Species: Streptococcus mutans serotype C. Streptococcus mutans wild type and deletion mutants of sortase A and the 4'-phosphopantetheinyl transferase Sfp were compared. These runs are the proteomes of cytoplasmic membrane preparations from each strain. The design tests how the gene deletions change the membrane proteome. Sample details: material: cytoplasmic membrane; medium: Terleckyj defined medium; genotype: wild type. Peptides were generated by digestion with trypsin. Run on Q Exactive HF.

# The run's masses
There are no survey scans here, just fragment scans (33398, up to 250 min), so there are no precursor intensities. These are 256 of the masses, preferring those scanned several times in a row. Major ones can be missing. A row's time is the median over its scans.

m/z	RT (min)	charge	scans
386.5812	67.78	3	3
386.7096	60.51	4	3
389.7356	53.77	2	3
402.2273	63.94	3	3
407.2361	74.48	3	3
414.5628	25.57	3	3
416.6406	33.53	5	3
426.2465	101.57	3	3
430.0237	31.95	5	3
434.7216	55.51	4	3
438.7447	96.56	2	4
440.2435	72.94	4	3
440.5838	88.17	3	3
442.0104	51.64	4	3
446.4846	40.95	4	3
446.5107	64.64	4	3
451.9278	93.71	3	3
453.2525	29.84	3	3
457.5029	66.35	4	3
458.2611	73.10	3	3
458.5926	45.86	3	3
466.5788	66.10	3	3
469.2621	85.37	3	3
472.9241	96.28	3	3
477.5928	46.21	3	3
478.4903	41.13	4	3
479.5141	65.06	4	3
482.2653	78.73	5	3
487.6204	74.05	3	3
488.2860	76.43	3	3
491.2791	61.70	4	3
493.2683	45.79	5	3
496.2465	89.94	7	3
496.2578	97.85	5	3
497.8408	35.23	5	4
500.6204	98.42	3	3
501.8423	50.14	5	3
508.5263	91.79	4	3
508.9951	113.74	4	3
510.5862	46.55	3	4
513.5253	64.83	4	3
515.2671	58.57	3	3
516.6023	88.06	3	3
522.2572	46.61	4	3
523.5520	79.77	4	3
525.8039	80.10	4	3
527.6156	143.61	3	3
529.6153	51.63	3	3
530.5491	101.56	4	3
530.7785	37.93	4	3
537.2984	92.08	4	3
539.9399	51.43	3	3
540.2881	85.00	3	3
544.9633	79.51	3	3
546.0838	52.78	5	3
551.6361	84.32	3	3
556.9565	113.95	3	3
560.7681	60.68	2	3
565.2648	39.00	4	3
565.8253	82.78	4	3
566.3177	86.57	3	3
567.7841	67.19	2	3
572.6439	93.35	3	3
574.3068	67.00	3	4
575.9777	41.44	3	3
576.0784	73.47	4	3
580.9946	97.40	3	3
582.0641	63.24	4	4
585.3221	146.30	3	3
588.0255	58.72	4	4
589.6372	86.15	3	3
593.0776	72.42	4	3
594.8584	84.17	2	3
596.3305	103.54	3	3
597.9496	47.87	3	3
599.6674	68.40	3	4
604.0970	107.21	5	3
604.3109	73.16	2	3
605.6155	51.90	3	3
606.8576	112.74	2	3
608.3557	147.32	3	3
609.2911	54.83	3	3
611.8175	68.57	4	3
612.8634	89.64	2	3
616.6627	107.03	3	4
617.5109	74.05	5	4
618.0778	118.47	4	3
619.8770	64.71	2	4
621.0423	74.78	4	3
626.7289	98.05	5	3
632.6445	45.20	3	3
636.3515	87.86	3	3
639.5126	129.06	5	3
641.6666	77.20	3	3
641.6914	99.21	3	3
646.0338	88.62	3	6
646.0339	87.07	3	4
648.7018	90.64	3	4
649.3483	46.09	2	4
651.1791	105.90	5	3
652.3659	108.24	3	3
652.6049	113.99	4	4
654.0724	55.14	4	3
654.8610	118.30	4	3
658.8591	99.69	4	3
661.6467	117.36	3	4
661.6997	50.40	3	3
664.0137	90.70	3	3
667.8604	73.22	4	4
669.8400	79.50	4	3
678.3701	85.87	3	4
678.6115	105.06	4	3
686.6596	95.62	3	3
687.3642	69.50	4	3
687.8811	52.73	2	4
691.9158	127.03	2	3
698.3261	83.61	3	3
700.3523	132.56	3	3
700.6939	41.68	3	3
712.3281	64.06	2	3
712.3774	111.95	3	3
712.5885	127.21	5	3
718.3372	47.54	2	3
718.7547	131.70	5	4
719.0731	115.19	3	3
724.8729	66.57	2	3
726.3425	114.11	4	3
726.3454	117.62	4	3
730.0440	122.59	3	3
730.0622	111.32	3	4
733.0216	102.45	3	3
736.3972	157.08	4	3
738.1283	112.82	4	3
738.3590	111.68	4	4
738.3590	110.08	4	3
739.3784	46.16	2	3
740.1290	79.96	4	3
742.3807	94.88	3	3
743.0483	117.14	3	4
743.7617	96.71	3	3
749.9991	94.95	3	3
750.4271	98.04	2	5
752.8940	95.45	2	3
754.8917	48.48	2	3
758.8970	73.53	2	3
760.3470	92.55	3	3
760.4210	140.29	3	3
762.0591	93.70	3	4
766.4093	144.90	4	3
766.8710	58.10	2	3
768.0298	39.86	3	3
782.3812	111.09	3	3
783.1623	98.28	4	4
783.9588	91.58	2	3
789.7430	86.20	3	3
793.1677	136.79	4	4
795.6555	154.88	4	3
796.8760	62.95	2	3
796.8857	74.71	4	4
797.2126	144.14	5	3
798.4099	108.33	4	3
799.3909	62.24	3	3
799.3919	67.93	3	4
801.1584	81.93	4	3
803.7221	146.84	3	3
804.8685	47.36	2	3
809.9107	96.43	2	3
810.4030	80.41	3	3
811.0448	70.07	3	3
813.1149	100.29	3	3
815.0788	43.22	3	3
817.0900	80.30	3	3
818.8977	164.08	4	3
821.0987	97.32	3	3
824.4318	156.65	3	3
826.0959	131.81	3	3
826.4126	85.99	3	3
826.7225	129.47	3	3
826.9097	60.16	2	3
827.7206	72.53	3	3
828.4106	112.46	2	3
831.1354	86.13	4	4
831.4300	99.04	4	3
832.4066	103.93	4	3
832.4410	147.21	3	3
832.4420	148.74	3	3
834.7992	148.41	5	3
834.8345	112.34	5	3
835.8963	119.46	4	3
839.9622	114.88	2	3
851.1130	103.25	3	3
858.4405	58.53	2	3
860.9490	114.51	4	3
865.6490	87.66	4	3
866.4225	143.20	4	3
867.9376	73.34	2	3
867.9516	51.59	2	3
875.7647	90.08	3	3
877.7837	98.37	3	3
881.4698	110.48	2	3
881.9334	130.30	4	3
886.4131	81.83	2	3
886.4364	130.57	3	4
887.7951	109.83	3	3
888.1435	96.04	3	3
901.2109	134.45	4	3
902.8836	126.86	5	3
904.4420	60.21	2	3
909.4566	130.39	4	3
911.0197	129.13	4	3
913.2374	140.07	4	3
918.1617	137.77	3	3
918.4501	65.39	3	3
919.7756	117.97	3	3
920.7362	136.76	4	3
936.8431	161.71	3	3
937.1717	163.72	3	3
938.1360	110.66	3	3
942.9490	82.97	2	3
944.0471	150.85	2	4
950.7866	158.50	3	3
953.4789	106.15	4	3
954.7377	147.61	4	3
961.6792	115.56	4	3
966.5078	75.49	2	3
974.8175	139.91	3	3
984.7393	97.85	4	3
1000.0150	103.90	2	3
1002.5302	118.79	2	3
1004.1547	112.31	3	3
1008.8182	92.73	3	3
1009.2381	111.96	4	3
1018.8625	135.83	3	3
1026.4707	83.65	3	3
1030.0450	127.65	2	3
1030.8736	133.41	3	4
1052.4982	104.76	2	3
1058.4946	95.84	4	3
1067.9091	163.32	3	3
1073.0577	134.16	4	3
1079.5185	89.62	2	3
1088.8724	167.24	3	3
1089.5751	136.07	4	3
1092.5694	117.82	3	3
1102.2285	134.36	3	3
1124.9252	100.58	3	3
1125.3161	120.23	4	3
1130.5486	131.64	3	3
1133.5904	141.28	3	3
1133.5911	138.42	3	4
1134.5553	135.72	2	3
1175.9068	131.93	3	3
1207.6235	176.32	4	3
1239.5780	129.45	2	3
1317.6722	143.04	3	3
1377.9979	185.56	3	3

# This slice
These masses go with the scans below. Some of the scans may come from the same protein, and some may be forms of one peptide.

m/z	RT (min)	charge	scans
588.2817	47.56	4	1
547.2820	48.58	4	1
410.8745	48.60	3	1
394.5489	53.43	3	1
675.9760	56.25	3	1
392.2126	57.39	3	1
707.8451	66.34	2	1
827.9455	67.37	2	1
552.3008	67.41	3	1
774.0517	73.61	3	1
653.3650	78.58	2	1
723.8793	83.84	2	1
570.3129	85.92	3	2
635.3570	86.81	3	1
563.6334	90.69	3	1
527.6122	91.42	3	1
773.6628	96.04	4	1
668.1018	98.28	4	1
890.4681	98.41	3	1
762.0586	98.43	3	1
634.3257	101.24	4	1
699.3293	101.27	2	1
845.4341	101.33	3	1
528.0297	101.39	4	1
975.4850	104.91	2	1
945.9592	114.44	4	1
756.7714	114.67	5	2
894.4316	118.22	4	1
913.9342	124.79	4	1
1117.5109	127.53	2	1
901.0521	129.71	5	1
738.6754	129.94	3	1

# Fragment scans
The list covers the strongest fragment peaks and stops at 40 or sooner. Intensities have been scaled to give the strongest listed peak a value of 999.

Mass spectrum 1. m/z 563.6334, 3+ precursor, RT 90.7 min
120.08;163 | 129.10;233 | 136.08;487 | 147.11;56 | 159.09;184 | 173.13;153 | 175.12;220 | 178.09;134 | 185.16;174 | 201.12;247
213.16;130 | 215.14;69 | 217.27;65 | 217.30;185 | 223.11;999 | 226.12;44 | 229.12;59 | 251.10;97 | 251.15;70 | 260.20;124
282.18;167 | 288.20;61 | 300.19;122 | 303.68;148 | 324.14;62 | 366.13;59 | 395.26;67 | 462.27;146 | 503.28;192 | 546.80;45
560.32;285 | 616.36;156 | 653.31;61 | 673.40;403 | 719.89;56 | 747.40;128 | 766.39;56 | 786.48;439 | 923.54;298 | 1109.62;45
ID: SYDLTWHLIGSLQR (0.90)
Protein: Pyridoxal phosphate homeostasis protein (ylmE, Q8DVD8)
Labelled peaks: {"175.12": "y1", "560.32": "y5", "673.40": "y6", "786.48": "y7", "923.54": "y8", "462.27": "y8(2+)", "1109.62": "y9", "719.89": "y12(2+)", "251.10": "b2", "366.13": "b3", "546.80": "y9-NH3(2+)", "223.11": "a2", "173.13": "int. SL-CO", "201.12": "int. SL", "215.14": "int. LT", "229.12": "int. DL", "251.15": "int. HL", "324.14": "int. WH", "136.08": "imm. Y", "159.09": "imm. W"}

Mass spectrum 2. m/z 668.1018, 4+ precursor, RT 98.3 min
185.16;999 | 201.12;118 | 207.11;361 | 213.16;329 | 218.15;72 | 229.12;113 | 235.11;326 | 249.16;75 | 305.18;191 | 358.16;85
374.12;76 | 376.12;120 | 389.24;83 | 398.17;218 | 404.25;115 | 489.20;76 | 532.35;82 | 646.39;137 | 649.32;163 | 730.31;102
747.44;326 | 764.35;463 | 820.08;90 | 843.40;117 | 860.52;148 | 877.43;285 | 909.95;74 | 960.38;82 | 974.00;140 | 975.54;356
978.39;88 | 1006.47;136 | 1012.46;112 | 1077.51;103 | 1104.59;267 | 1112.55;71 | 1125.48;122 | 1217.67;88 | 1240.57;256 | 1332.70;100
ID: LVYAYLKDEELDLEDLTNKVSAK (0.99)
Protein: Cysteine desulfurase (IGS65_006575, A0AAX1K0X7)
Labelled peaks: {"218.15": "y2", "305.18": "y3", "404.25": "y4", "532.35": "y5", "646.39": "y6", "747.44": "y7", "860.52": "y8", "975.54": "y9", "1104.59": "y10", "1217.67": "y11", "1332.70": "y12", "909.95": "y16(2+)", "974.00": "y17(2+)", "213.16": "b2", "201.12": "y2-NH3", "185.16": "a2", "207.11": "int. YA-CO", "229.12": "int. LD", "235.11": "int. YA", "358.16": "int. ELD", "374.12": "int. DEE", "398.17": "int. YAY"}
Probably co-isolated: AKGDWSMDSFIDMEIEK/3 at m/z 667.97, with y3 389.24, y5 649.32, y6 764.35, y7 877.43

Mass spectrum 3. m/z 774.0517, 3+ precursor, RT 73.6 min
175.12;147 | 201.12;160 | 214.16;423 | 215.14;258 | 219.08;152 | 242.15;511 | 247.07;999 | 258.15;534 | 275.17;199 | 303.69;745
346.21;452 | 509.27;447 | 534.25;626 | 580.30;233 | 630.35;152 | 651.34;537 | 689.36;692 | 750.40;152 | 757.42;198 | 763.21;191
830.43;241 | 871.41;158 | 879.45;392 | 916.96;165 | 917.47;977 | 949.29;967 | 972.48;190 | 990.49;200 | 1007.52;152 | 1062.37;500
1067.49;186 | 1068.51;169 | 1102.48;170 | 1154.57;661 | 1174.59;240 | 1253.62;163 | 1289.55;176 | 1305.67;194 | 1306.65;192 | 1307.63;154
ID: MDLQANKEHVFQEVAAYAQK (0.99)
Protein: Pyridoxal phosphate homeostasis protein (ylmE, Q8DVD8)
Labelled peaks: {"275.17": "y2", "346.21": "y3", "509.27": "y4", "580.30": "y5", "651.34": "y6", "750.40": "y7", "879.45": "y8", "1007.52": "y9", "1154.57": "y10", "916.96": "y16(2+)", "247.07": "b2", "1067.49": "b9", "534.25": "b9(2+)", "258.15": "y2-NH3", "990.49": "y9-NH3", "972.48": "y17-NH3(2+)", "219.08": "a2", "214.16": "int. LQ-CO", "242.15": "int. LQ"}

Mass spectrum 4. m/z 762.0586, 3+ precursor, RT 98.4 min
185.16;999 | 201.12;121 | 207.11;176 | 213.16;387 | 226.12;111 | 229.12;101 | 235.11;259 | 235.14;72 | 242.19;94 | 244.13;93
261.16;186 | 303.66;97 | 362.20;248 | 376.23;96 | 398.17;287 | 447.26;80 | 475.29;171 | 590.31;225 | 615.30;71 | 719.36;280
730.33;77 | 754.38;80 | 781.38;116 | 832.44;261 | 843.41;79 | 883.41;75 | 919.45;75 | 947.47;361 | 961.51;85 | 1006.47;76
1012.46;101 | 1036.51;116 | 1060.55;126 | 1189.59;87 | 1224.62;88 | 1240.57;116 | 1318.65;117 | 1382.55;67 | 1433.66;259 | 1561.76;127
Relative to scan 2, the neutral mass is about 385.22 Da lighter. Shared peaks include scan 2's b2. Moved by the same mass: that scan's y8 to 475.29 (y4 here), y9 to 590.31 (y5 here), y10 to 719.36 (y6 here), y11 to 832.44 (y7 here), y12 to 947.47 (y8 here).
ID: LVYAYLKDEELDLEDLTNK (0.99)
Protein: Cysteine desulfurase (IGS65_006575, A0AAX1K0X7)
Labelled peaks: {"261.16": "y2", "362.20": "y3", "475.29": "y4", "590.31": "y5", "719.36": "y6", "832.44": "y7", "947.47": "y8", "1060.55": "y9", "1189.59": "y10", "1318.65": "y11", "1433.66": "y12", "1561.76": "y13", "781.38": "y13(2+)", "919.45": "y15(2+)", "1036.51": "y17(2+)", "213.16": "b2", "376.23": "b3", "447.26": "b4", "1224.62": "b10", "244.13": "y2-NH3", "185.16": "a2", "201.12": "int. LD-CO", "207.11": "int. YA-CO", "229.12": "int. LD", "235.11": "int. YA", "242.19": "int. LK", "398.17": "int. YAY"}

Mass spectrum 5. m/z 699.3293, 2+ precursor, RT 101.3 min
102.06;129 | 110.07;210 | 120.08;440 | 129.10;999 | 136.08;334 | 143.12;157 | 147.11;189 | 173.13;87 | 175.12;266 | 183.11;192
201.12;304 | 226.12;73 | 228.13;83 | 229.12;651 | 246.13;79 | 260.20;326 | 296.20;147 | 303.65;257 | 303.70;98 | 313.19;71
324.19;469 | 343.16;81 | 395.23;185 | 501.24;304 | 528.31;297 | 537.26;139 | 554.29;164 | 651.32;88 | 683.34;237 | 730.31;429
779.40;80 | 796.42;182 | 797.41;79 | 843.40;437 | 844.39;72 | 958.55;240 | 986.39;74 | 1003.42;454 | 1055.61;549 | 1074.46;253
ID: (-17.03)-QVLAC(+57.02)LNDYYR (0.99)
Protein: Cysteine desulfurase (IGS65_006575, A0AAX1K0X7)
Labelled peaks: {"175.12": "y1", "501.24": "y3", "730.31": "y5", "843.40": "y6", "1003.42": "y7", "1074.46": "y8", "324.19": "b3", "395.23": "b4", "986.39": "y7-NH3", "651.32": "b6-NH3", "183.11": "a2", "296.20": "a3", "343.16": "int. LND", "136.08": "imm. Y"}

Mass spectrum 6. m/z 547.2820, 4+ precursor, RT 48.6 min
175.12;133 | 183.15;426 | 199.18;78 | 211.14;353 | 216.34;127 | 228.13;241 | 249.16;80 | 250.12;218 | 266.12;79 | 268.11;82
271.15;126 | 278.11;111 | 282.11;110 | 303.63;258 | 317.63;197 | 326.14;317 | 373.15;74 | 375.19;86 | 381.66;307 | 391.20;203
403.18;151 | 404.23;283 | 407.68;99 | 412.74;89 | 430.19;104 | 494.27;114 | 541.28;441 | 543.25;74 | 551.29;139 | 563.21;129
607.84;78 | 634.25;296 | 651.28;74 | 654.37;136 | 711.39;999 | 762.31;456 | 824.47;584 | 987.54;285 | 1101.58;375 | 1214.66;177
ID: AGHHC(+57.02)AQPLINYLGLHSAAR (0.99)
Protein: Cysteine desulfurase (IGS65_006575, A0AAX1K0X7)
Labelled peaks: {"175.12": "y1", "404.23": "y4", "541.28": "y5", "271.15": "y5(2+)", "654.37": "y6", "711.39": "y7", "824.47": "y8", "412.74": "y8(2+)", "987.54": "y9", "494.27": "y9(2+)", "1101.58": "y10", "551.29": "y10(2+)", "1214.66": "y11", "607.84": "y11(2+)", "266.12": "b3", "403.18": "b4", "563.21": "b5", "282.11": "b5(2+)", "634.25": "b6", "317.63": "b6(2+)", "762.31": "b7", "381.66": "b7(2+)", "430.19": "b8(2+)", "373.15": "b7-NH3(2+)", "375.19": "a4", "183.15": "int. PL-CO", "211.14": "int. PL", "228.13": "int. IN", "250.12": "int. NY-CO", "278.11": "int. NY", "391.20": "int. INY"}

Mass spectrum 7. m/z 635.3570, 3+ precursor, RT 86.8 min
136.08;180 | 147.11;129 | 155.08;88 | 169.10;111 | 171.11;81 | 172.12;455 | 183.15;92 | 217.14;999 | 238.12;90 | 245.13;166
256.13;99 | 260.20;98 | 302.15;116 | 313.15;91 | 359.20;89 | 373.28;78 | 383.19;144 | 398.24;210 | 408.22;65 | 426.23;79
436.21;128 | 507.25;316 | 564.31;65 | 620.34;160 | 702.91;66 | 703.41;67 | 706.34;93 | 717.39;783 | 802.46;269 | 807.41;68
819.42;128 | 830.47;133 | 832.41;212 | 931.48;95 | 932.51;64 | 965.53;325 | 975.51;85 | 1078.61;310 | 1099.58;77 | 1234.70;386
ID: MLGPTGIGVLYGKEDILK (0.99)
Protein: Cysteine desulfurase (IGS65_006575, A0AAX1K0X7)
Labelled peaks: {"147.11": "y1", "260.20": "y2", "373.28": "y3", "802.46": "y7", "965.53": "y8", "1078.61": "y9", "1234.70": "y11", "702.91": "y13(2+)", "830.47": "y16(2+)", "245.13": "b2", "302.15": "b3", "217.14": "a2", "155.08": "int. GP", "171.11": "int. LG", "238.12": "int. GPT-H2O", "256.13": "int. GPT", "313.15": "int. GPTG", "426.23": "int. PTGIG", "136.08": "imm. Y", "703.41": "y13(2+)+i"}
Probably co-isolated: LTQMGIYPAVDPLASSSR/3 at m/z 636.00, with y4 436.21, y5 507.25, y6 620.34, y7 717.39, b7 807.41, y8 832.41, y9 931.48, y11 1099.58

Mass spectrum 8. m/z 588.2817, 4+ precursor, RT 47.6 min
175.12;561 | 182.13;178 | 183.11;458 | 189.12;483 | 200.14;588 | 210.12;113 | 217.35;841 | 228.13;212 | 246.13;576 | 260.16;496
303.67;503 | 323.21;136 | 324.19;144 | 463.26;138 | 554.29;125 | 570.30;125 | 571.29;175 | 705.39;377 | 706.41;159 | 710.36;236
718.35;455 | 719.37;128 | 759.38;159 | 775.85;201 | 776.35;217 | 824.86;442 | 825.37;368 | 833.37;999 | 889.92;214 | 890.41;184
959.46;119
ID: QVLAC(+57.02)LN(+0.98)DYYRQDNANVHR (0.35)
Protein: Cysteine desulfurase (IGS65_006575, A0AAX1K0X7), if the peptide is right
Labelled peaks: {"175.12": "y1", "710.36": "y6", "718.35": "y11(2+)", "775.85": "y12(2+)", "833.37": "y13(2+)", "889.92": "y14(2+)", "228.13": "b2", "824.86": "y13-NH3(2+)", "210.12": "b2-H2O", "323.21": "b3-H2O", "324.19": "b3-NH3", "200.14": "a2", "776.35": "y12(2+)+i"}

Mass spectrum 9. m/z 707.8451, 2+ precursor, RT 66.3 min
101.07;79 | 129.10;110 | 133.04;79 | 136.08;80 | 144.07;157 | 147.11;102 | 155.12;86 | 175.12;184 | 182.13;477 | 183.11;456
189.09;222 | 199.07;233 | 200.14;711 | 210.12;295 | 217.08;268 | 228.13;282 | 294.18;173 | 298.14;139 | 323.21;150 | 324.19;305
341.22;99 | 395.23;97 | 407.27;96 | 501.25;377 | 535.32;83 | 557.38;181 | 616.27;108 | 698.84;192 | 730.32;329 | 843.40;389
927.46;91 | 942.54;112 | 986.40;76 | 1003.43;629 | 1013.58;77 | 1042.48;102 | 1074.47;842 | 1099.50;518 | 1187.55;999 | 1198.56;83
Relative to scan 5, this peptide measures about 17.03 Da heavier. Shared peaks include that scan's y1, y3, y5, y6, y7 and y8. Moved by the same mass: scan 5's b3 to 341.22.
ID: QVLAC(+57.02)LNDYYR (0.99)
Protein: Cysteine desulfurase (IGS65_006575, A0AAX1K0X7)
Labelled peaks: {"175.12": "y1", "501.25": "y3", "616.27": "y4", "730.32": "y5", "843.40": "y6", "1003.43": "y7", "1074.47": "y8", "1187.55": "y9", "228.13": "b2", "341.22": "b3", "986.40": "y7-NH3", "210.12": "b2-H2O", "323.21": "b3-H2O", "324.19": "b3-NH3", "395.23": "b4-NH3", "101.07": "a1", "200.14": "a2", "698.84": "p-H2O(2+)", "133.04": "imm. C(cam)", "136.08": "imm. Y"}
Probably co-isolated: DTVGDDNYQIFK/2 at m/z 707.83, with y1 147.11, b2 217.08, y2 294.18, y3 407.27, y4 535.32, y7 927.46, y8 1042.48, y9 1099.50

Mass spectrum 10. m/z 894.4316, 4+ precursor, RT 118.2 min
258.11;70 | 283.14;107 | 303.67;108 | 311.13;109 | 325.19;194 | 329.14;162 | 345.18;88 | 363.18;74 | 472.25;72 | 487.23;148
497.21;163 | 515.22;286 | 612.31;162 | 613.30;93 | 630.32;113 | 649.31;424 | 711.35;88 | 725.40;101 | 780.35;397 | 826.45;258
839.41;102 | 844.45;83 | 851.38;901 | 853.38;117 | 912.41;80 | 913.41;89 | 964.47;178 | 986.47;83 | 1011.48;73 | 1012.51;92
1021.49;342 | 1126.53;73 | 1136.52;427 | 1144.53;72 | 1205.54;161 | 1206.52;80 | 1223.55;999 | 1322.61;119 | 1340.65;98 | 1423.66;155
ID: unidentified

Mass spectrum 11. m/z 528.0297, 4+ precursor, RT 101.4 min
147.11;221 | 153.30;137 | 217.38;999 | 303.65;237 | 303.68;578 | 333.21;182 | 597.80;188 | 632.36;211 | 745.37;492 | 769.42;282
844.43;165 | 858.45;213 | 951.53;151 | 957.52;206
ID: VKDVINFVDYFHALDSVK (0.90)
Protein: Pyridoxal phosphate homeostasis protein (ylmE, Q8DVD8)
Labelled peaks: {"147.11": "y1", "333.21": "y3", "632.36": "y6", "769.42": "y7", "597.80": "y10(2+)"}

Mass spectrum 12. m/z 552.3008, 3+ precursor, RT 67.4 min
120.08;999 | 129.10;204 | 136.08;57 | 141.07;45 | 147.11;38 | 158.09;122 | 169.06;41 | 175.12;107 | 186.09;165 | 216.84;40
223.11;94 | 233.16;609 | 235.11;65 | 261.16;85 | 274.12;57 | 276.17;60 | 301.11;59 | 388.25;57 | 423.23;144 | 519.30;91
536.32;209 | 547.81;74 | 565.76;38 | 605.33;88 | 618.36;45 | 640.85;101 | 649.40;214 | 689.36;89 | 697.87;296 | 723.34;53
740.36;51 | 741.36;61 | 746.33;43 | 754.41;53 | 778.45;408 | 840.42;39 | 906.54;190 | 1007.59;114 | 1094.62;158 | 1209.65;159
ID: FINADSTKEILFTR (0.99)
Protein: Cysteine desulfurase (IGS65_006575, A0AAX1K0X7)
Labelled peaks: {"175.12": "y1", "276.17": "y2", "423.23": "y3", "536.32": "y4", "649.40": "y5", "778.45": "y6", "906.54": "y7", "1007.59": "y8", "1094.62": "y9", "547.81": "y9(2+)", "1209.65": "y10", "605.33": "y10(2+)", "640.85": "y11(2+)", "697.87": "y12(2+)", "754.41": "y13(2+)", "261.16": "b2", "158.09": "y1-NH3", "519.30": "y4-NH3", "689.36": "y12-NH3(2+)", "233.16": "a2", "186.09": "int. NA", "301.11": "int. NAD", "120.08": "imm. F"}

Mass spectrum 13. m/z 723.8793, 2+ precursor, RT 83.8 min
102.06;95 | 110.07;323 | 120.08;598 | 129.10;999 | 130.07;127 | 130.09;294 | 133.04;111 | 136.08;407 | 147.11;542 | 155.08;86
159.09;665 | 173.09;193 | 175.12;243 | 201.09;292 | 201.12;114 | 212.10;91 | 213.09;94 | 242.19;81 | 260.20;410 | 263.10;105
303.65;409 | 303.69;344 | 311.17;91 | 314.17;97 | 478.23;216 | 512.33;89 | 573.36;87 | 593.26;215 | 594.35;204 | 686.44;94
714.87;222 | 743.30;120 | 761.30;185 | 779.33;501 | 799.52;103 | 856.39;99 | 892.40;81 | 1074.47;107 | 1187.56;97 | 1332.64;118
ID: EDC(+57.02)DKLIEAILK (0.99)
Protein: Cysteine desulfurase (IGS65_006575, A0AAX1K0X7)
Labelled peaks: {"147.11": "y1", "260.20": "y2", "573.36": "y5", "686.44": "y6", "799.52": "y7", "761.30": "b6", "1074.47": "b9", "1187.56": "b10", "129.10": "y1-H2O", "130.09": "y1-NH3", "242.19": "y2-H2O", "743.30": "b6-H2O", "856.39": "b7-H2O", "102.06": "a1", "714.87": "p-H2O(2+)", "314.17": "int. IEA", "133.04": "imm. C(cam)"}

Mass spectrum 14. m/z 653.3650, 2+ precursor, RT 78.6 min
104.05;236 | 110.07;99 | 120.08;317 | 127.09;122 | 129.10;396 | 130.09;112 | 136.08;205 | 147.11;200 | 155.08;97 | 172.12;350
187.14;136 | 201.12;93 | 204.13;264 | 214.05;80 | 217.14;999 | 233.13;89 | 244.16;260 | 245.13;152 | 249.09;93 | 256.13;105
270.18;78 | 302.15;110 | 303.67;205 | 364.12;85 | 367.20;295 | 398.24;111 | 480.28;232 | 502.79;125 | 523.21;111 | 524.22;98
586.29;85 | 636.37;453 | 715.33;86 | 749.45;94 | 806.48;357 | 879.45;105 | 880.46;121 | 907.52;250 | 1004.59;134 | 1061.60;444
Against scan 7, this peptide measures about 598.33 Da lighter. Shared peaks include that scan's b2, b3 and y1. Moved by the same mass: scan 7's y7 to 204.13 (y2 here), y8 to 367.20 (y3 here), y9 to 480.28 (y4 here), y11 to 636.37 (y6 here).
ID: MLGPTGIGVLYGK (0.99)
Protein: Cysteine desulfurase (IGS65_006575, A0AAX1K0X7)
Labelled peaks: {"147.11": "y1", "204.13": "y2", "367.20": "y3", "480.28": "y4", "636.37": "y6", "749.45": "y7", "806.48": "y8", "907.52": "y9", "1004.59": "y10", "502.79": "y10(2+)", "1061.60": "y11", "245.13": "b2", "302.15": "b3", "129.10": "y1-H2O", "130.09": "y1-NH3", "217.14": "a2", "127.09": "int. GP-CO", "155.08": "int. GP", "256.13": "int. GPT", "270.18": "int. IGV", "104.05": "imm. M", "136.08": "imm. Y"}

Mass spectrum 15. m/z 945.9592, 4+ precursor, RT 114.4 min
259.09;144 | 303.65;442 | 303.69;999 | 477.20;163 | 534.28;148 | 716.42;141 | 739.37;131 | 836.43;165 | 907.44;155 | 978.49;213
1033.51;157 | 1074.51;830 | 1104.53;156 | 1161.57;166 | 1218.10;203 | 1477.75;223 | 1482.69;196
ID: FAEEVLQADDEVLISVMEHHSNIVPWQEAC(+57.02)RK isolated at M+1 (0.45) or FAEEVLQADDEVLISVMEHHSN(+0.98)IVPWQEAC(+57.02)RK (0.15)
The extra dalton could be deamidation or an isotope peak.
Protein: Cysteine desulfurase (IGS65_006575, A0AAX1K0X7), if the peptide is right
Labelled peaks, taking the likeliest candidate: {"534.28": "y4", "1074.51": "y8", "1104.53": "y18(2+)", "477.20": "b4"}

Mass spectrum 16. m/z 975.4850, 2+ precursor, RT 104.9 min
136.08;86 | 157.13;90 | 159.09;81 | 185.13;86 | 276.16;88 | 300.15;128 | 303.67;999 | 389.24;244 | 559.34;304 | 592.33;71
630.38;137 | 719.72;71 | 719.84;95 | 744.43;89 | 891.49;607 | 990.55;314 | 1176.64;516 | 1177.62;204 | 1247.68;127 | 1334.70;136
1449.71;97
ID: unassigned

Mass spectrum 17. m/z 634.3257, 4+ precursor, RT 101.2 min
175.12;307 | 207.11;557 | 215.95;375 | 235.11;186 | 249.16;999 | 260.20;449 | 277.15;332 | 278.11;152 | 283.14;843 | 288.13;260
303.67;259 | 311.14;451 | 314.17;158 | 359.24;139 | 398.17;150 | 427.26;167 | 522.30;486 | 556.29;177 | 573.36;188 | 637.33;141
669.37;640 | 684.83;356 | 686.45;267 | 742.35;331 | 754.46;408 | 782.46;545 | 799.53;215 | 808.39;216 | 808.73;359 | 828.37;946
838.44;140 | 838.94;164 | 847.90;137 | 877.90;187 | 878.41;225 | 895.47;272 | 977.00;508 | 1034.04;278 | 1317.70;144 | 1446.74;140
Compared with scan 13, the neutral mass is about 1087.53 Da heavier. Recurring here: scan 13's y2, y5, y6 and y7.
ID: ASFYIYNTKEDC(+57.02)DKLIEAILK (0.90)
Protein: Cysteine desulfurase (IGS65_006575, A0AAX1K0X7)
Labelled peaks: {"260.20": "y2", "573.36": "y5", "686.45": "y6", "799.53": "y7", "1317.70": "y11", "1446.74": "y12", "838.44": "y14(2+)", "895.47": "y15(2+)", "977.00": "y16(2+)", "288.13": "b3-H2O", "838.94": "y14(2+)+i"}

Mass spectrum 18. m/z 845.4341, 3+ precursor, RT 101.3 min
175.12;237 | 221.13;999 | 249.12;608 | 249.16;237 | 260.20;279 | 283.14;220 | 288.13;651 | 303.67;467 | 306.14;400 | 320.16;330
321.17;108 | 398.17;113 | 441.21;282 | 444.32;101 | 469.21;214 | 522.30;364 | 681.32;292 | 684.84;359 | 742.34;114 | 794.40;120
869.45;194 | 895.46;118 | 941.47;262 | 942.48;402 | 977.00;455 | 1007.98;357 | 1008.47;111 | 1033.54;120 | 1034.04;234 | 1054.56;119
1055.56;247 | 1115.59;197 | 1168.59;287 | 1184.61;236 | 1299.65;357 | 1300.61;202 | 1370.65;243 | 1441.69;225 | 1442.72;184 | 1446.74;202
The same neutral mass as scan 17, in a different charge state and at about the same time. Shared peaks include scan 17's y2, y12, y15(2+) and y16(2+).
ID: ASFYIYNTKEDC(+57.02)DKLIEAILK (0.90)
Protein: Cysteine desulfurase (IGS65_006575, A0AAX1K0X7)
Labelled peaks: {"260.20": "y2", "444.32": "y4", "1446.74": "y12", "895.46": "y15(2+)", "977.00": "y16(2+)", "1033.54": "y17(2+)", "306.14": "b3", "469.21": "b4", "288.13": "b3-H2O", "441.21": "a4", "398.17": "int. SFY", "1034.04": "y17(2+)+i"}
Probably co-isolated: TFAADELFIC(+57.02)SLSSK/2 at m/z 844.91, with b2 249.12, b3 320.16, y3 321.17, y6 681.32, y8 941.47, y9 1054.56

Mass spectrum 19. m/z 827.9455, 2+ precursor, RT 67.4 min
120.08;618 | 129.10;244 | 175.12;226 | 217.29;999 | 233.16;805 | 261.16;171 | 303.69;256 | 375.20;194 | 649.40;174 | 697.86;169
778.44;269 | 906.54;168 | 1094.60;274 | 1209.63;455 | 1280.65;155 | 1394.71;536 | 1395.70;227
Same neutral mass as scan 12, at another charge and at about the same time. Recurring here: scan 12's b2, y1, y5, y6, y7, y9, y10 and y12(2+).
ID: FINADSTKEILFTR (0.99)
Protein: Cysteine desulfurase (IGS65_006575, A0AAX1K0X7)
Labelled peaks: {"175.12": "y1", "649.40": "y5", "778.44": "y6", "906.54": "y7", "1094.60": "y9", "1209.63": "y10", "1394.71": "y12", "697.86": "y12(2+)", "261.16": "b2", "375.20": "b3", "233.16": "a2", "120.08": "imm. F"}

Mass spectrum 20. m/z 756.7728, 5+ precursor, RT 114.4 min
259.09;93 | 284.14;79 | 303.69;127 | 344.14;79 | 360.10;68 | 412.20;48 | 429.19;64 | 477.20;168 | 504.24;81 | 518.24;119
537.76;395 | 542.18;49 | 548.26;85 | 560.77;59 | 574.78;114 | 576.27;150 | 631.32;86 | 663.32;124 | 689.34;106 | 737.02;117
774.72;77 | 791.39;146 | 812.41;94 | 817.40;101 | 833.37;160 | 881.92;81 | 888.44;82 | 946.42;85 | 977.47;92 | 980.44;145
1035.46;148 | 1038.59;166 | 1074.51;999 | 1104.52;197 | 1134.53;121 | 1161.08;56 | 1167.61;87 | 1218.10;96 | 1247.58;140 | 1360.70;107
ID: FAEEVLQADDEVLISVMEHHSNIVPWQEAC(+57.02)RK (0.90)
Protein: Cysteine desulfurase (IGS65_006575, A0AAX1K0X7)
Labelled peaks: {"663.32": "y5", "791.39": "y6", "977.47": "y7", "1074.51": "y8", "537.76": "y8(2+)", "1104.52": "y18(2+)", "1161.08": "y19(2+)", "477.20": "b4", "576.27": "b5", "689.34": "b6", "817.40": "b7", "888.44": "b8", "1247.58": "b22(2+)", "259.09": "int. EE", "284.14": "int. PW", "344.14": "int. DEV", "360.10": "int. DDE"}

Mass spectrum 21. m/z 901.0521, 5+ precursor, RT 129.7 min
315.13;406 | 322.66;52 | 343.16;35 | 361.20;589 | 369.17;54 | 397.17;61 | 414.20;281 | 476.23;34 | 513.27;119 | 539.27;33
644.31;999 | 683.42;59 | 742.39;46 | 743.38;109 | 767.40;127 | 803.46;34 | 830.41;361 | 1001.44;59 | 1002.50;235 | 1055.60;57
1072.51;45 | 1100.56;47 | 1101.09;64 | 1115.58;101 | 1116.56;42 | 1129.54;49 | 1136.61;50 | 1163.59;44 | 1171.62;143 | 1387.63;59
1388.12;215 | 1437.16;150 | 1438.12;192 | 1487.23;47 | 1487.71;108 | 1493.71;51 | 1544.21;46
ID: none found

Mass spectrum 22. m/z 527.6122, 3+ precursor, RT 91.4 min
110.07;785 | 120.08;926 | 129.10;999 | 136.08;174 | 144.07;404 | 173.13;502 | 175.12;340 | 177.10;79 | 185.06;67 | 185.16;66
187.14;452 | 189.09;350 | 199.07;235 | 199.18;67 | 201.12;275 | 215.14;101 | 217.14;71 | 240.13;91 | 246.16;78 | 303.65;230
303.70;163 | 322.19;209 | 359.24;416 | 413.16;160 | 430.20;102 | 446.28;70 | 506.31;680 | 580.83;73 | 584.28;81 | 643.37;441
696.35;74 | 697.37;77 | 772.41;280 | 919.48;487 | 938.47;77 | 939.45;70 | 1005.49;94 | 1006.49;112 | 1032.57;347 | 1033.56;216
ID: DTGFKLFEHFLAR (0.99)
Protein: GTP pyrophosphokinase family protein (IGS65_003565, A0AAX1K446)
Labelled peaks: {"175.12": "y1", "246.16": "y2", "359.24": "y3", "506.31": "y4", "643.37": "y5", "322.19": "y5(2+)", "772.41": "y6", "919.48": "y7", "1032.57": "y8", "580.83": "y9(2+)", "938.47": "b8", "199.07": "b2-H2O", "189.09": "a2", "446.28": "int. GFKL", "110.07": "imm. H", "120.08": "imm. F"}

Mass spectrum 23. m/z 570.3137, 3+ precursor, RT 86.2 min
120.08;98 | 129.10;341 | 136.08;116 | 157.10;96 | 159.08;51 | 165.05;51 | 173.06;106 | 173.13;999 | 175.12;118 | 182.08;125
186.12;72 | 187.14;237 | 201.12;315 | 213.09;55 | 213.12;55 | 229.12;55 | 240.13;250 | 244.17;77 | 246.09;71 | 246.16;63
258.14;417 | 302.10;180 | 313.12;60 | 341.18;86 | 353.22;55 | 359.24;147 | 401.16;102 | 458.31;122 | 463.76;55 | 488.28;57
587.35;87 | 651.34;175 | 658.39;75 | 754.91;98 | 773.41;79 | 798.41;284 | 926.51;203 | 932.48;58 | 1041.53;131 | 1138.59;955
ID: KDTGFKLFEHFLAR (0.35) or TANKEKTQTHIVNPK (0.05)
Different peptides fit this precursor.
Protein: GTP pyrophosphokinase family protein (IGS65_003565, A0AAX1K446), if the peptide is right
Labelled peaks, taking the likeliest candidate: {"175.12": "y1", "246.16": "y2", "359.24": "y3", "773.41": "b7-NH3", "120.08": "imm. F"}

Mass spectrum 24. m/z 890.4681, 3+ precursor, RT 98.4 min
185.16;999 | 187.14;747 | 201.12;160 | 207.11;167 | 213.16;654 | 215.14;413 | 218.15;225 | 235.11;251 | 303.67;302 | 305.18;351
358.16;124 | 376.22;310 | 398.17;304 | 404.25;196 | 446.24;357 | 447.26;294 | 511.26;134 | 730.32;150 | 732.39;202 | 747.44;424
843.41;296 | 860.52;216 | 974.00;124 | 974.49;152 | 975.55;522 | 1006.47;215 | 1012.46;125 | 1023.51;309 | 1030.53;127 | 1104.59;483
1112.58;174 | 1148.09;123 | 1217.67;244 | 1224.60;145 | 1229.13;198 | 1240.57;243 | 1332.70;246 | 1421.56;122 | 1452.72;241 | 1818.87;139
Same neutral mass as scan 2, at another charge and at about the same time. Recurring here: scan 2's y4, y7, y8, y9, y10, y11, y12 and y17(2+).
ID: LVYAYLKDEELDLEDLTNKVSAK (0.99)
Protein: Cysteine desulfurase (IGS65_006575, A0AAX1K0X7)
Labelled peaks: {"218.15": "y2", "305.18": "y3", "404.25": "y4", "747.44": "y7", "860.52": "y8", "975.55": "y9", "1104.59": "y10", "1217.67": "y11", "1332.70": "y12", "974.00": "y17(2+)", "1030.53": "y18(2+)", "1229.13": "y21(2+)", "213.16": "b2", "376.22": "b3", "447.26": "b4", "1224.60": "b10", "1452.72": "b12", "201.12": "y2-NH3", "185.16": "a2", "187.14": "int. LT-CO", "207.11": "int. YA-CO", "215.14": "int. LT", "235.11": "int. YA", "358.16": "int. ELD", "398.17": "int. YAY", "511.26": "int. YAYL"}

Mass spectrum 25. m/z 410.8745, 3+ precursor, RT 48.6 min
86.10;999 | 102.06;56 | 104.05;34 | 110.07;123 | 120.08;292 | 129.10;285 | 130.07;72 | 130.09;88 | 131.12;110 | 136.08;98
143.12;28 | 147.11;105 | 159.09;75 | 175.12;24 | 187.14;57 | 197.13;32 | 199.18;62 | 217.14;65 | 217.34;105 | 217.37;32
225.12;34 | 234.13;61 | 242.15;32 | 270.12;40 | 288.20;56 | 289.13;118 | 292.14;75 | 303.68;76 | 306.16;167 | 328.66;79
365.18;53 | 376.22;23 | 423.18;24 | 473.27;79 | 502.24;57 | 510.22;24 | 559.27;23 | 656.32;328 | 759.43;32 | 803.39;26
ID: IQWFPGHMSK (0.99)
Protein: Ribosome biogenesis GTPase A (SMU_993, Q8DUE2)
Labelled peaks: {"147.11": "y1", "365.18": "y3", "502.24": "y4", "559.27": "y5", "656.32": "y6", "328.66": "y6(2+)", "803.39": "y7", "242.15": "b2", "129.10": "y1-H2O", "130.09": "y1-NH3", "225.12": "b2-NH3", "292.14": "int. PGH", "423.18": "int. PGHM", "86.10": "imm. L/I", "104.05": "imm. M", "110.07": "imm. H", "120.08": "imm. F", "159.09": "imm. W"}

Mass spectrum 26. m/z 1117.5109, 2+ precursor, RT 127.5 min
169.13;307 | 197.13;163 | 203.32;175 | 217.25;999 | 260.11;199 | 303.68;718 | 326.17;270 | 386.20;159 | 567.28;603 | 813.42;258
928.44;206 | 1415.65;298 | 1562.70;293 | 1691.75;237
ID: QMSPVEFGGEMIDFVYEQK (0.90)
Protein: Cysteine desulfurase (IGS65_006575, A0AAX1K0X7)
Labelled peaks: {"567.28": "y4", "813.42": "y6", "928.44": "y7", "1415.65": "y12", "1562.70": "y13", "1691.75": "y14", "260.11": "b2", "386.20": "y3-H2O", "169.13": "int. PV-CO", "197.13": "int. PV", "326.17": "int. PVE"}

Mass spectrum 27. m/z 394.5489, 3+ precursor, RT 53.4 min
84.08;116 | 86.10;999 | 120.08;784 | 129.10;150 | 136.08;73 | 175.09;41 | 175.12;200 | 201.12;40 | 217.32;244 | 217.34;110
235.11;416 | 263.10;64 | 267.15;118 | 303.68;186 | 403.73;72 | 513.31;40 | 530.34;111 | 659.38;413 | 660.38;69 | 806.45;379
ID: IDFFEQVKR (0.99)
Protein: Fructose-6-phosphate aldolase (IGS65_005455, A0AAX1JZT7)
Labelled peaks: {"175.12": "y1", "530.34": "y4", "659.38": "y5", "806.45": "y6", "403.73": "y6(2+)", "513.31": "y4-NH3", "201.12": "a2", "235.11": "int. DF-CO", "263.10": "int. DF", "84.08": "imm. K-NH3", "86.10": "imm. L/I", "120.08": "imm. F"}

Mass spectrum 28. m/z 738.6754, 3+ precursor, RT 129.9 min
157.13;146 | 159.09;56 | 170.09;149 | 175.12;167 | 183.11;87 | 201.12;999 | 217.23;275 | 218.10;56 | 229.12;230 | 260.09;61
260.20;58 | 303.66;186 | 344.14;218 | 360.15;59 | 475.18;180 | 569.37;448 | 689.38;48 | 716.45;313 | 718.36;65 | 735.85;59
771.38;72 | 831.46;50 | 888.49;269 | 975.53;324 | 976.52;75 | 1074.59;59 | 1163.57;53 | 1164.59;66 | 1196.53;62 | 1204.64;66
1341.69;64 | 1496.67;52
ID: NMPFDDLSMGMSGDFPIAIR (0.90)
Protein: Pyridoxal phosphate homeostasis protein (ylmE, Q8DVD8)
Labelled peaks: {"175.12": "y1", "569.37": "y5", "716.45": "y6", "831.46": "y7", "888.49": "y8", "975.53": "y9", "1163.57": "y11", "218.10": "a2", "260.09": "int. SGD", "344.14": "int. DDL", "360.15": "int. PFD", "475.18": "int. PFDD"}

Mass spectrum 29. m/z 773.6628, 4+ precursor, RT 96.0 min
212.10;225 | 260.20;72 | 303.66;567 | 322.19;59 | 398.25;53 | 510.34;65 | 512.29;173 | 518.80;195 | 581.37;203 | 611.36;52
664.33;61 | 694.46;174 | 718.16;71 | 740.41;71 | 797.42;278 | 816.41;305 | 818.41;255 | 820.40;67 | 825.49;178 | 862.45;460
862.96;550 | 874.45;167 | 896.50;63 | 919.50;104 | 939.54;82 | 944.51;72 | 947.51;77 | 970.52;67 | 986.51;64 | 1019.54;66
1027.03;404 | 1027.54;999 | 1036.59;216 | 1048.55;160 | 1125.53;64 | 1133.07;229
ID: unassigned

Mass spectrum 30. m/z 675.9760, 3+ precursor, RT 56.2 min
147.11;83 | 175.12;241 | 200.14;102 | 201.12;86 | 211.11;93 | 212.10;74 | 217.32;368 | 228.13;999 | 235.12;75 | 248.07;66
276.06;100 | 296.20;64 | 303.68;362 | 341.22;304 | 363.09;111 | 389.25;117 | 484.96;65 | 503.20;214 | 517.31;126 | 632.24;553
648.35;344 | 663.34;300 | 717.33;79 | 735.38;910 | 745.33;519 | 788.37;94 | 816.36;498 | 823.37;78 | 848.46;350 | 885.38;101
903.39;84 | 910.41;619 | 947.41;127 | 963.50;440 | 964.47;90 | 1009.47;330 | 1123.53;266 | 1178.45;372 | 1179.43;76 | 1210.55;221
ID: RC(+57.02)ADELASC(+57.02)DLSMQTIR (0.99)
Protein: GTP pyrophosphokinase family protein (IGS65_003565, A0AAX1K446)
Labelled peaks: {"175.12": "y1", "389.25": "y3", "517.31": "y4", "648.35": "y5", "735.38": "y6", "848.46": "y7", "963.50": "y8", "1210.55": "y10", "503.20": "b4", "632.24": "b5", "745.33": "b6", "816.36": "b7", "903.39": "b8", "1178.45": "b10", "885.38": "b8-H2O", "717.33": "a6", "788.37": "a7", "201.12": "int. LS", "248.07": "int. SC(+57.02)", "276.06": "int. C(+57.02)D", "363.09": "int. SC(+57.02)D"}
Probably co-isolated: INIVSC(+57.02)PNFASK/2 at m/z 675.35, with y1 147.11, b2 228.13, b3 341.22, y6 663.34, y7 823.37, y8 910.41, y9 1009.47

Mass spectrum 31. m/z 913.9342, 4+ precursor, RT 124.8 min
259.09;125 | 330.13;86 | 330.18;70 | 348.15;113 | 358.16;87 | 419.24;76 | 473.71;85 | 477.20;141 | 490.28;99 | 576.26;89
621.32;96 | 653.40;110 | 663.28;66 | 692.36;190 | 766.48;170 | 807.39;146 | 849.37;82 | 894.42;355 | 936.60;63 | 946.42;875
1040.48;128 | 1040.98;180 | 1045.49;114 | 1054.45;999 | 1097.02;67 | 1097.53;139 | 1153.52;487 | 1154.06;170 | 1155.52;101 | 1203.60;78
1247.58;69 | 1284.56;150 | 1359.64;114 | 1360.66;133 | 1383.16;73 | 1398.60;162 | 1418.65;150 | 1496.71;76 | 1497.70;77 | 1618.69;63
ID: FAEEVLQADDEVLISVMEHHSNIVPWQEAC(+57.02)R isolated at M+1 (0.55)
Protein: Cysteine desulfurase (IGS65_006575, A0AAX1K0X7), if the peptide is right
Labelled peaks: {"663.28": "y5", "849.37": "y6", "946.42": "y7", "473.71": "y7(2+)", "1045.49": "y8", "1359.64": "y11", "1496.71": "y12", "1040.48": "y17(2+)", "1097.02": "y18(2+)", "348.15": "b3", "477.20": "b4", "576.26": "b5", "1247.58": "b22(2+)", "330.13": "int. AEE", "358.16": "int. EEV", "1040.98": "y17(2+)+i", "1097.53": "y18(2+)+i", "1497.70": "y12+i"}

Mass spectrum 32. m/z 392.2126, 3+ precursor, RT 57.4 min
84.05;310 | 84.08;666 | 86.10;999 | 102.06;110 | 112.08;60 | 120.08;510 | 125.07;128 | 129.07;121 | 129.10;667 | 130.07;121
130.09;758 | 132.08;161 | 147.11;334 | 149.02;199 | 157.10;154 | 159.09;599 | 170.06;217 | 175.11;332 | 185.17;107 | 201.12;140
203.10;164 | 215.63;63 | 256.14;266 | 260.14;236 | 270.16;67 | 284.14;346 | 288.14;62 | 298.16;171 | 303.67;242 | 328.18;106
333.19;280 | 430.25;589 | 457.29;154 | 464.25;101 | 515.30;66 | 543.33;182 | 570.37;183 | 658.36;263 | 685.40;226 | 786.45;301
ID: TTWKDLPWK (0.99)
Protein: Cysteine desulfurase (IGS65_006575, A0AAX1K0X7)
Labelled peaks: {"147.11": "y1", "333.19": "y2", "430.25": "y3", "215.63": "y3(2+)", "543.33": "y4", "658.36": "y5", "786.45": "y6", "203.10": "b2", "129.10": "y1-H2O", "130.09": "y1-NH3", "175.11": "a2", "256.14": "int. PW-CO", "260.14": "int. TW-CO", "284.14": "int. PW", "288.14": "int. TW", "84.08": "imm. K-NH3", "86.10": "imm. L/I", "159.09": "imm. W"}

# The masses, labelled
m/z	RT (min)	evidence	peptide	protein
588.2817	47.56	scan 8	QVLAC(+57.02)LN(+0.98)DYYRQDNANVHR (only a guess)	Cysteine desulfurase (A0AAX1K0X7), if the peptide is right
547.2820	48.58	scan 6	AGHHC(+57.02)AQPLINYLGLHSAAR	Cysteine desulfurase (A0AAX1K0X7)
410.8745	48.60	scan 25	IQWFPGHMSK	Ribosome biogenesis GTPase A (Q8DUE2)
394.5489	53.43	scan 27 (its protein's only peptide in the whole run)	IDFFEQVKR	Fructose-6-phosphate aldolase (A0AAX1JZT7) (rests on one peptide)
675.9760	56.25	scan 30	RC(+57.02)ADELASC(+57.02)DLSMQTIR	GTP pyrophosphokinase family protein (A0AAX1K446)
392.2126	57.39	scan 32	TTWKDLPWK	Cysteine desulfurase (A0AAX1K0X7)
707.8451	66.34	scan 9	QVLAC(+57.02)LNDYYR	Cysteine desulfurase (A0AAX1K0X7)
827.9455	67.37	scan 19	FINADSTKEILFTR	Cysteine desulfurase (A0AAX1K0X7)
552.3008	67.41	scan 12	FINADSTKEILFTR	Cysteine desulfurase (A0AAX1K0X7)
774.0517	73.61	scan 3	MDLQANKEHVFQEVAAYAQK	ylmE
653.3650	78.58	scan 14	MLGPTGIGVLYGK	Cysteine desulfurase (A0AAX1K0X7)
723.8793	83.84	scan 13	EDC(+57.02)DKLIEAILK	Cysteine desulfurase (A0AAX1K0X7)
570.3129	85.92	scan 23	KDTGFKLFEHFLAR (only a guess)	GTP pyrophosphokinase family protein (A0AAX1K446), if the peptide is right
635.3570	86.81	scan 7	MLGPTGIGVLYGKEDILK	Cysteine desulfurase (A0AAX1K0X7)
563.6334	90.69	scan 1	SYDLTWHLIGSLQR	ylmE
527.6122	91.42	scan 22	DTGFKLFEHFLAR	GTP pyrophosphokinase family protein (A0AAX1K446)
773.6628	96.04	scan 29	unknown	-
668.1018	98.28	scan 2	LVYAYLKDEELDLEDLTNKVSAK	Cysteine desulfurase (A0AAX1K0X7)
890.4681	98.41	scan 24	LVYAYLKDEELDLEDLTNKVSAK	Cysteine desulfurase (A0AAX1K0X7)
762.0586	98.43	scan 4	LVYAYLKDEELDLEDLTNK	Cysteine desulfurase (A0AAX1K0X7)
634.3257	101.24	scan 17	ASFYIYNTKEDC(+57.02)DKLIEAILK	Cysteine desulfurase (A0AAX1K0X7)
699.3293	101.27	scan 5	(-17.03)-QVLAC(+57.02)LNDYYR	Cysteine desulfurase (A0AAX1K0X7)
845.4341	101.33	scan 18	ASFYIYNTKEDC(+57.02)DKLIEAILK	Cysteine desulfurase (A0AAX1K0X7)
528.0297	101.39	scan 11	VKDVINFVDYFHALDSVK	ylmE
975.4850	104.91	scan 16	unknown	-
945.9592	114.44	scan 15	FAEEVLQADDEVLISVMEHHSNIVPWQEAC(+57.02)RK isolated at M+1 (only a guess)	Cysteine desulfurase (A0AAX1K0X7), if the peptide is right
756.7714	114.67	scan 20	FAEEVLQADDEVLISVMEHHSNIVPWQEAC(+57.02)RK	Cysteine desulfurase (A0AAX1K0X7)
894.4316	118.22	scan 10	unknown	-
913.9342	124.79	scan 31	FAEEVLQADDEVLISVMEHHSNIVPWQEAC(+57.02)R isolated at M+1 (uncertain)	Cysteine desulfurase (A0AAX1K0X7), if the peptide is right
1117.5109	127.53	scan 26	QMSPVEFGGEMIDFVYEQK	Cysteine desulfurase (A0AAX1K0X7)
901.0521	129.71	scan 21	unknown	-
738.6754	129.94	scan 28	NMPFDDLSMGMSGDFPIAIR	ylmE

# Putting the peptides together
- Scans 1, 3, 11 and 28: 4 peptides of Pyridoxal phosphate homeostasis protein (ylmE, Q8DVD8). These scans cover residues 1-20, 70-83, 86-103 and 190-209 of its 223 residues.
- Scans 2, 4, 5, 6, 7, 9, 12, 13, 14, 17, 18, 19, 20, 24, 26 and 32: 12 peptides of Cysteine desulfurase (IGS65_006575, A0AAX1K0X7). These scans cover residues 38-48, 79-92, 104-135, 140-162, 225-270 and 360-400 of its 409 residues. Scans 8, 15 and 31 may belong here too.
- Scans 22 and 30: 2 peptides of GTP pyrophosphokinase family protein (IGS65_003565, A0AAX1K446). These scans cover residues 35-47 and 183-199 of its 207 residues. Scan 23 may belong here too.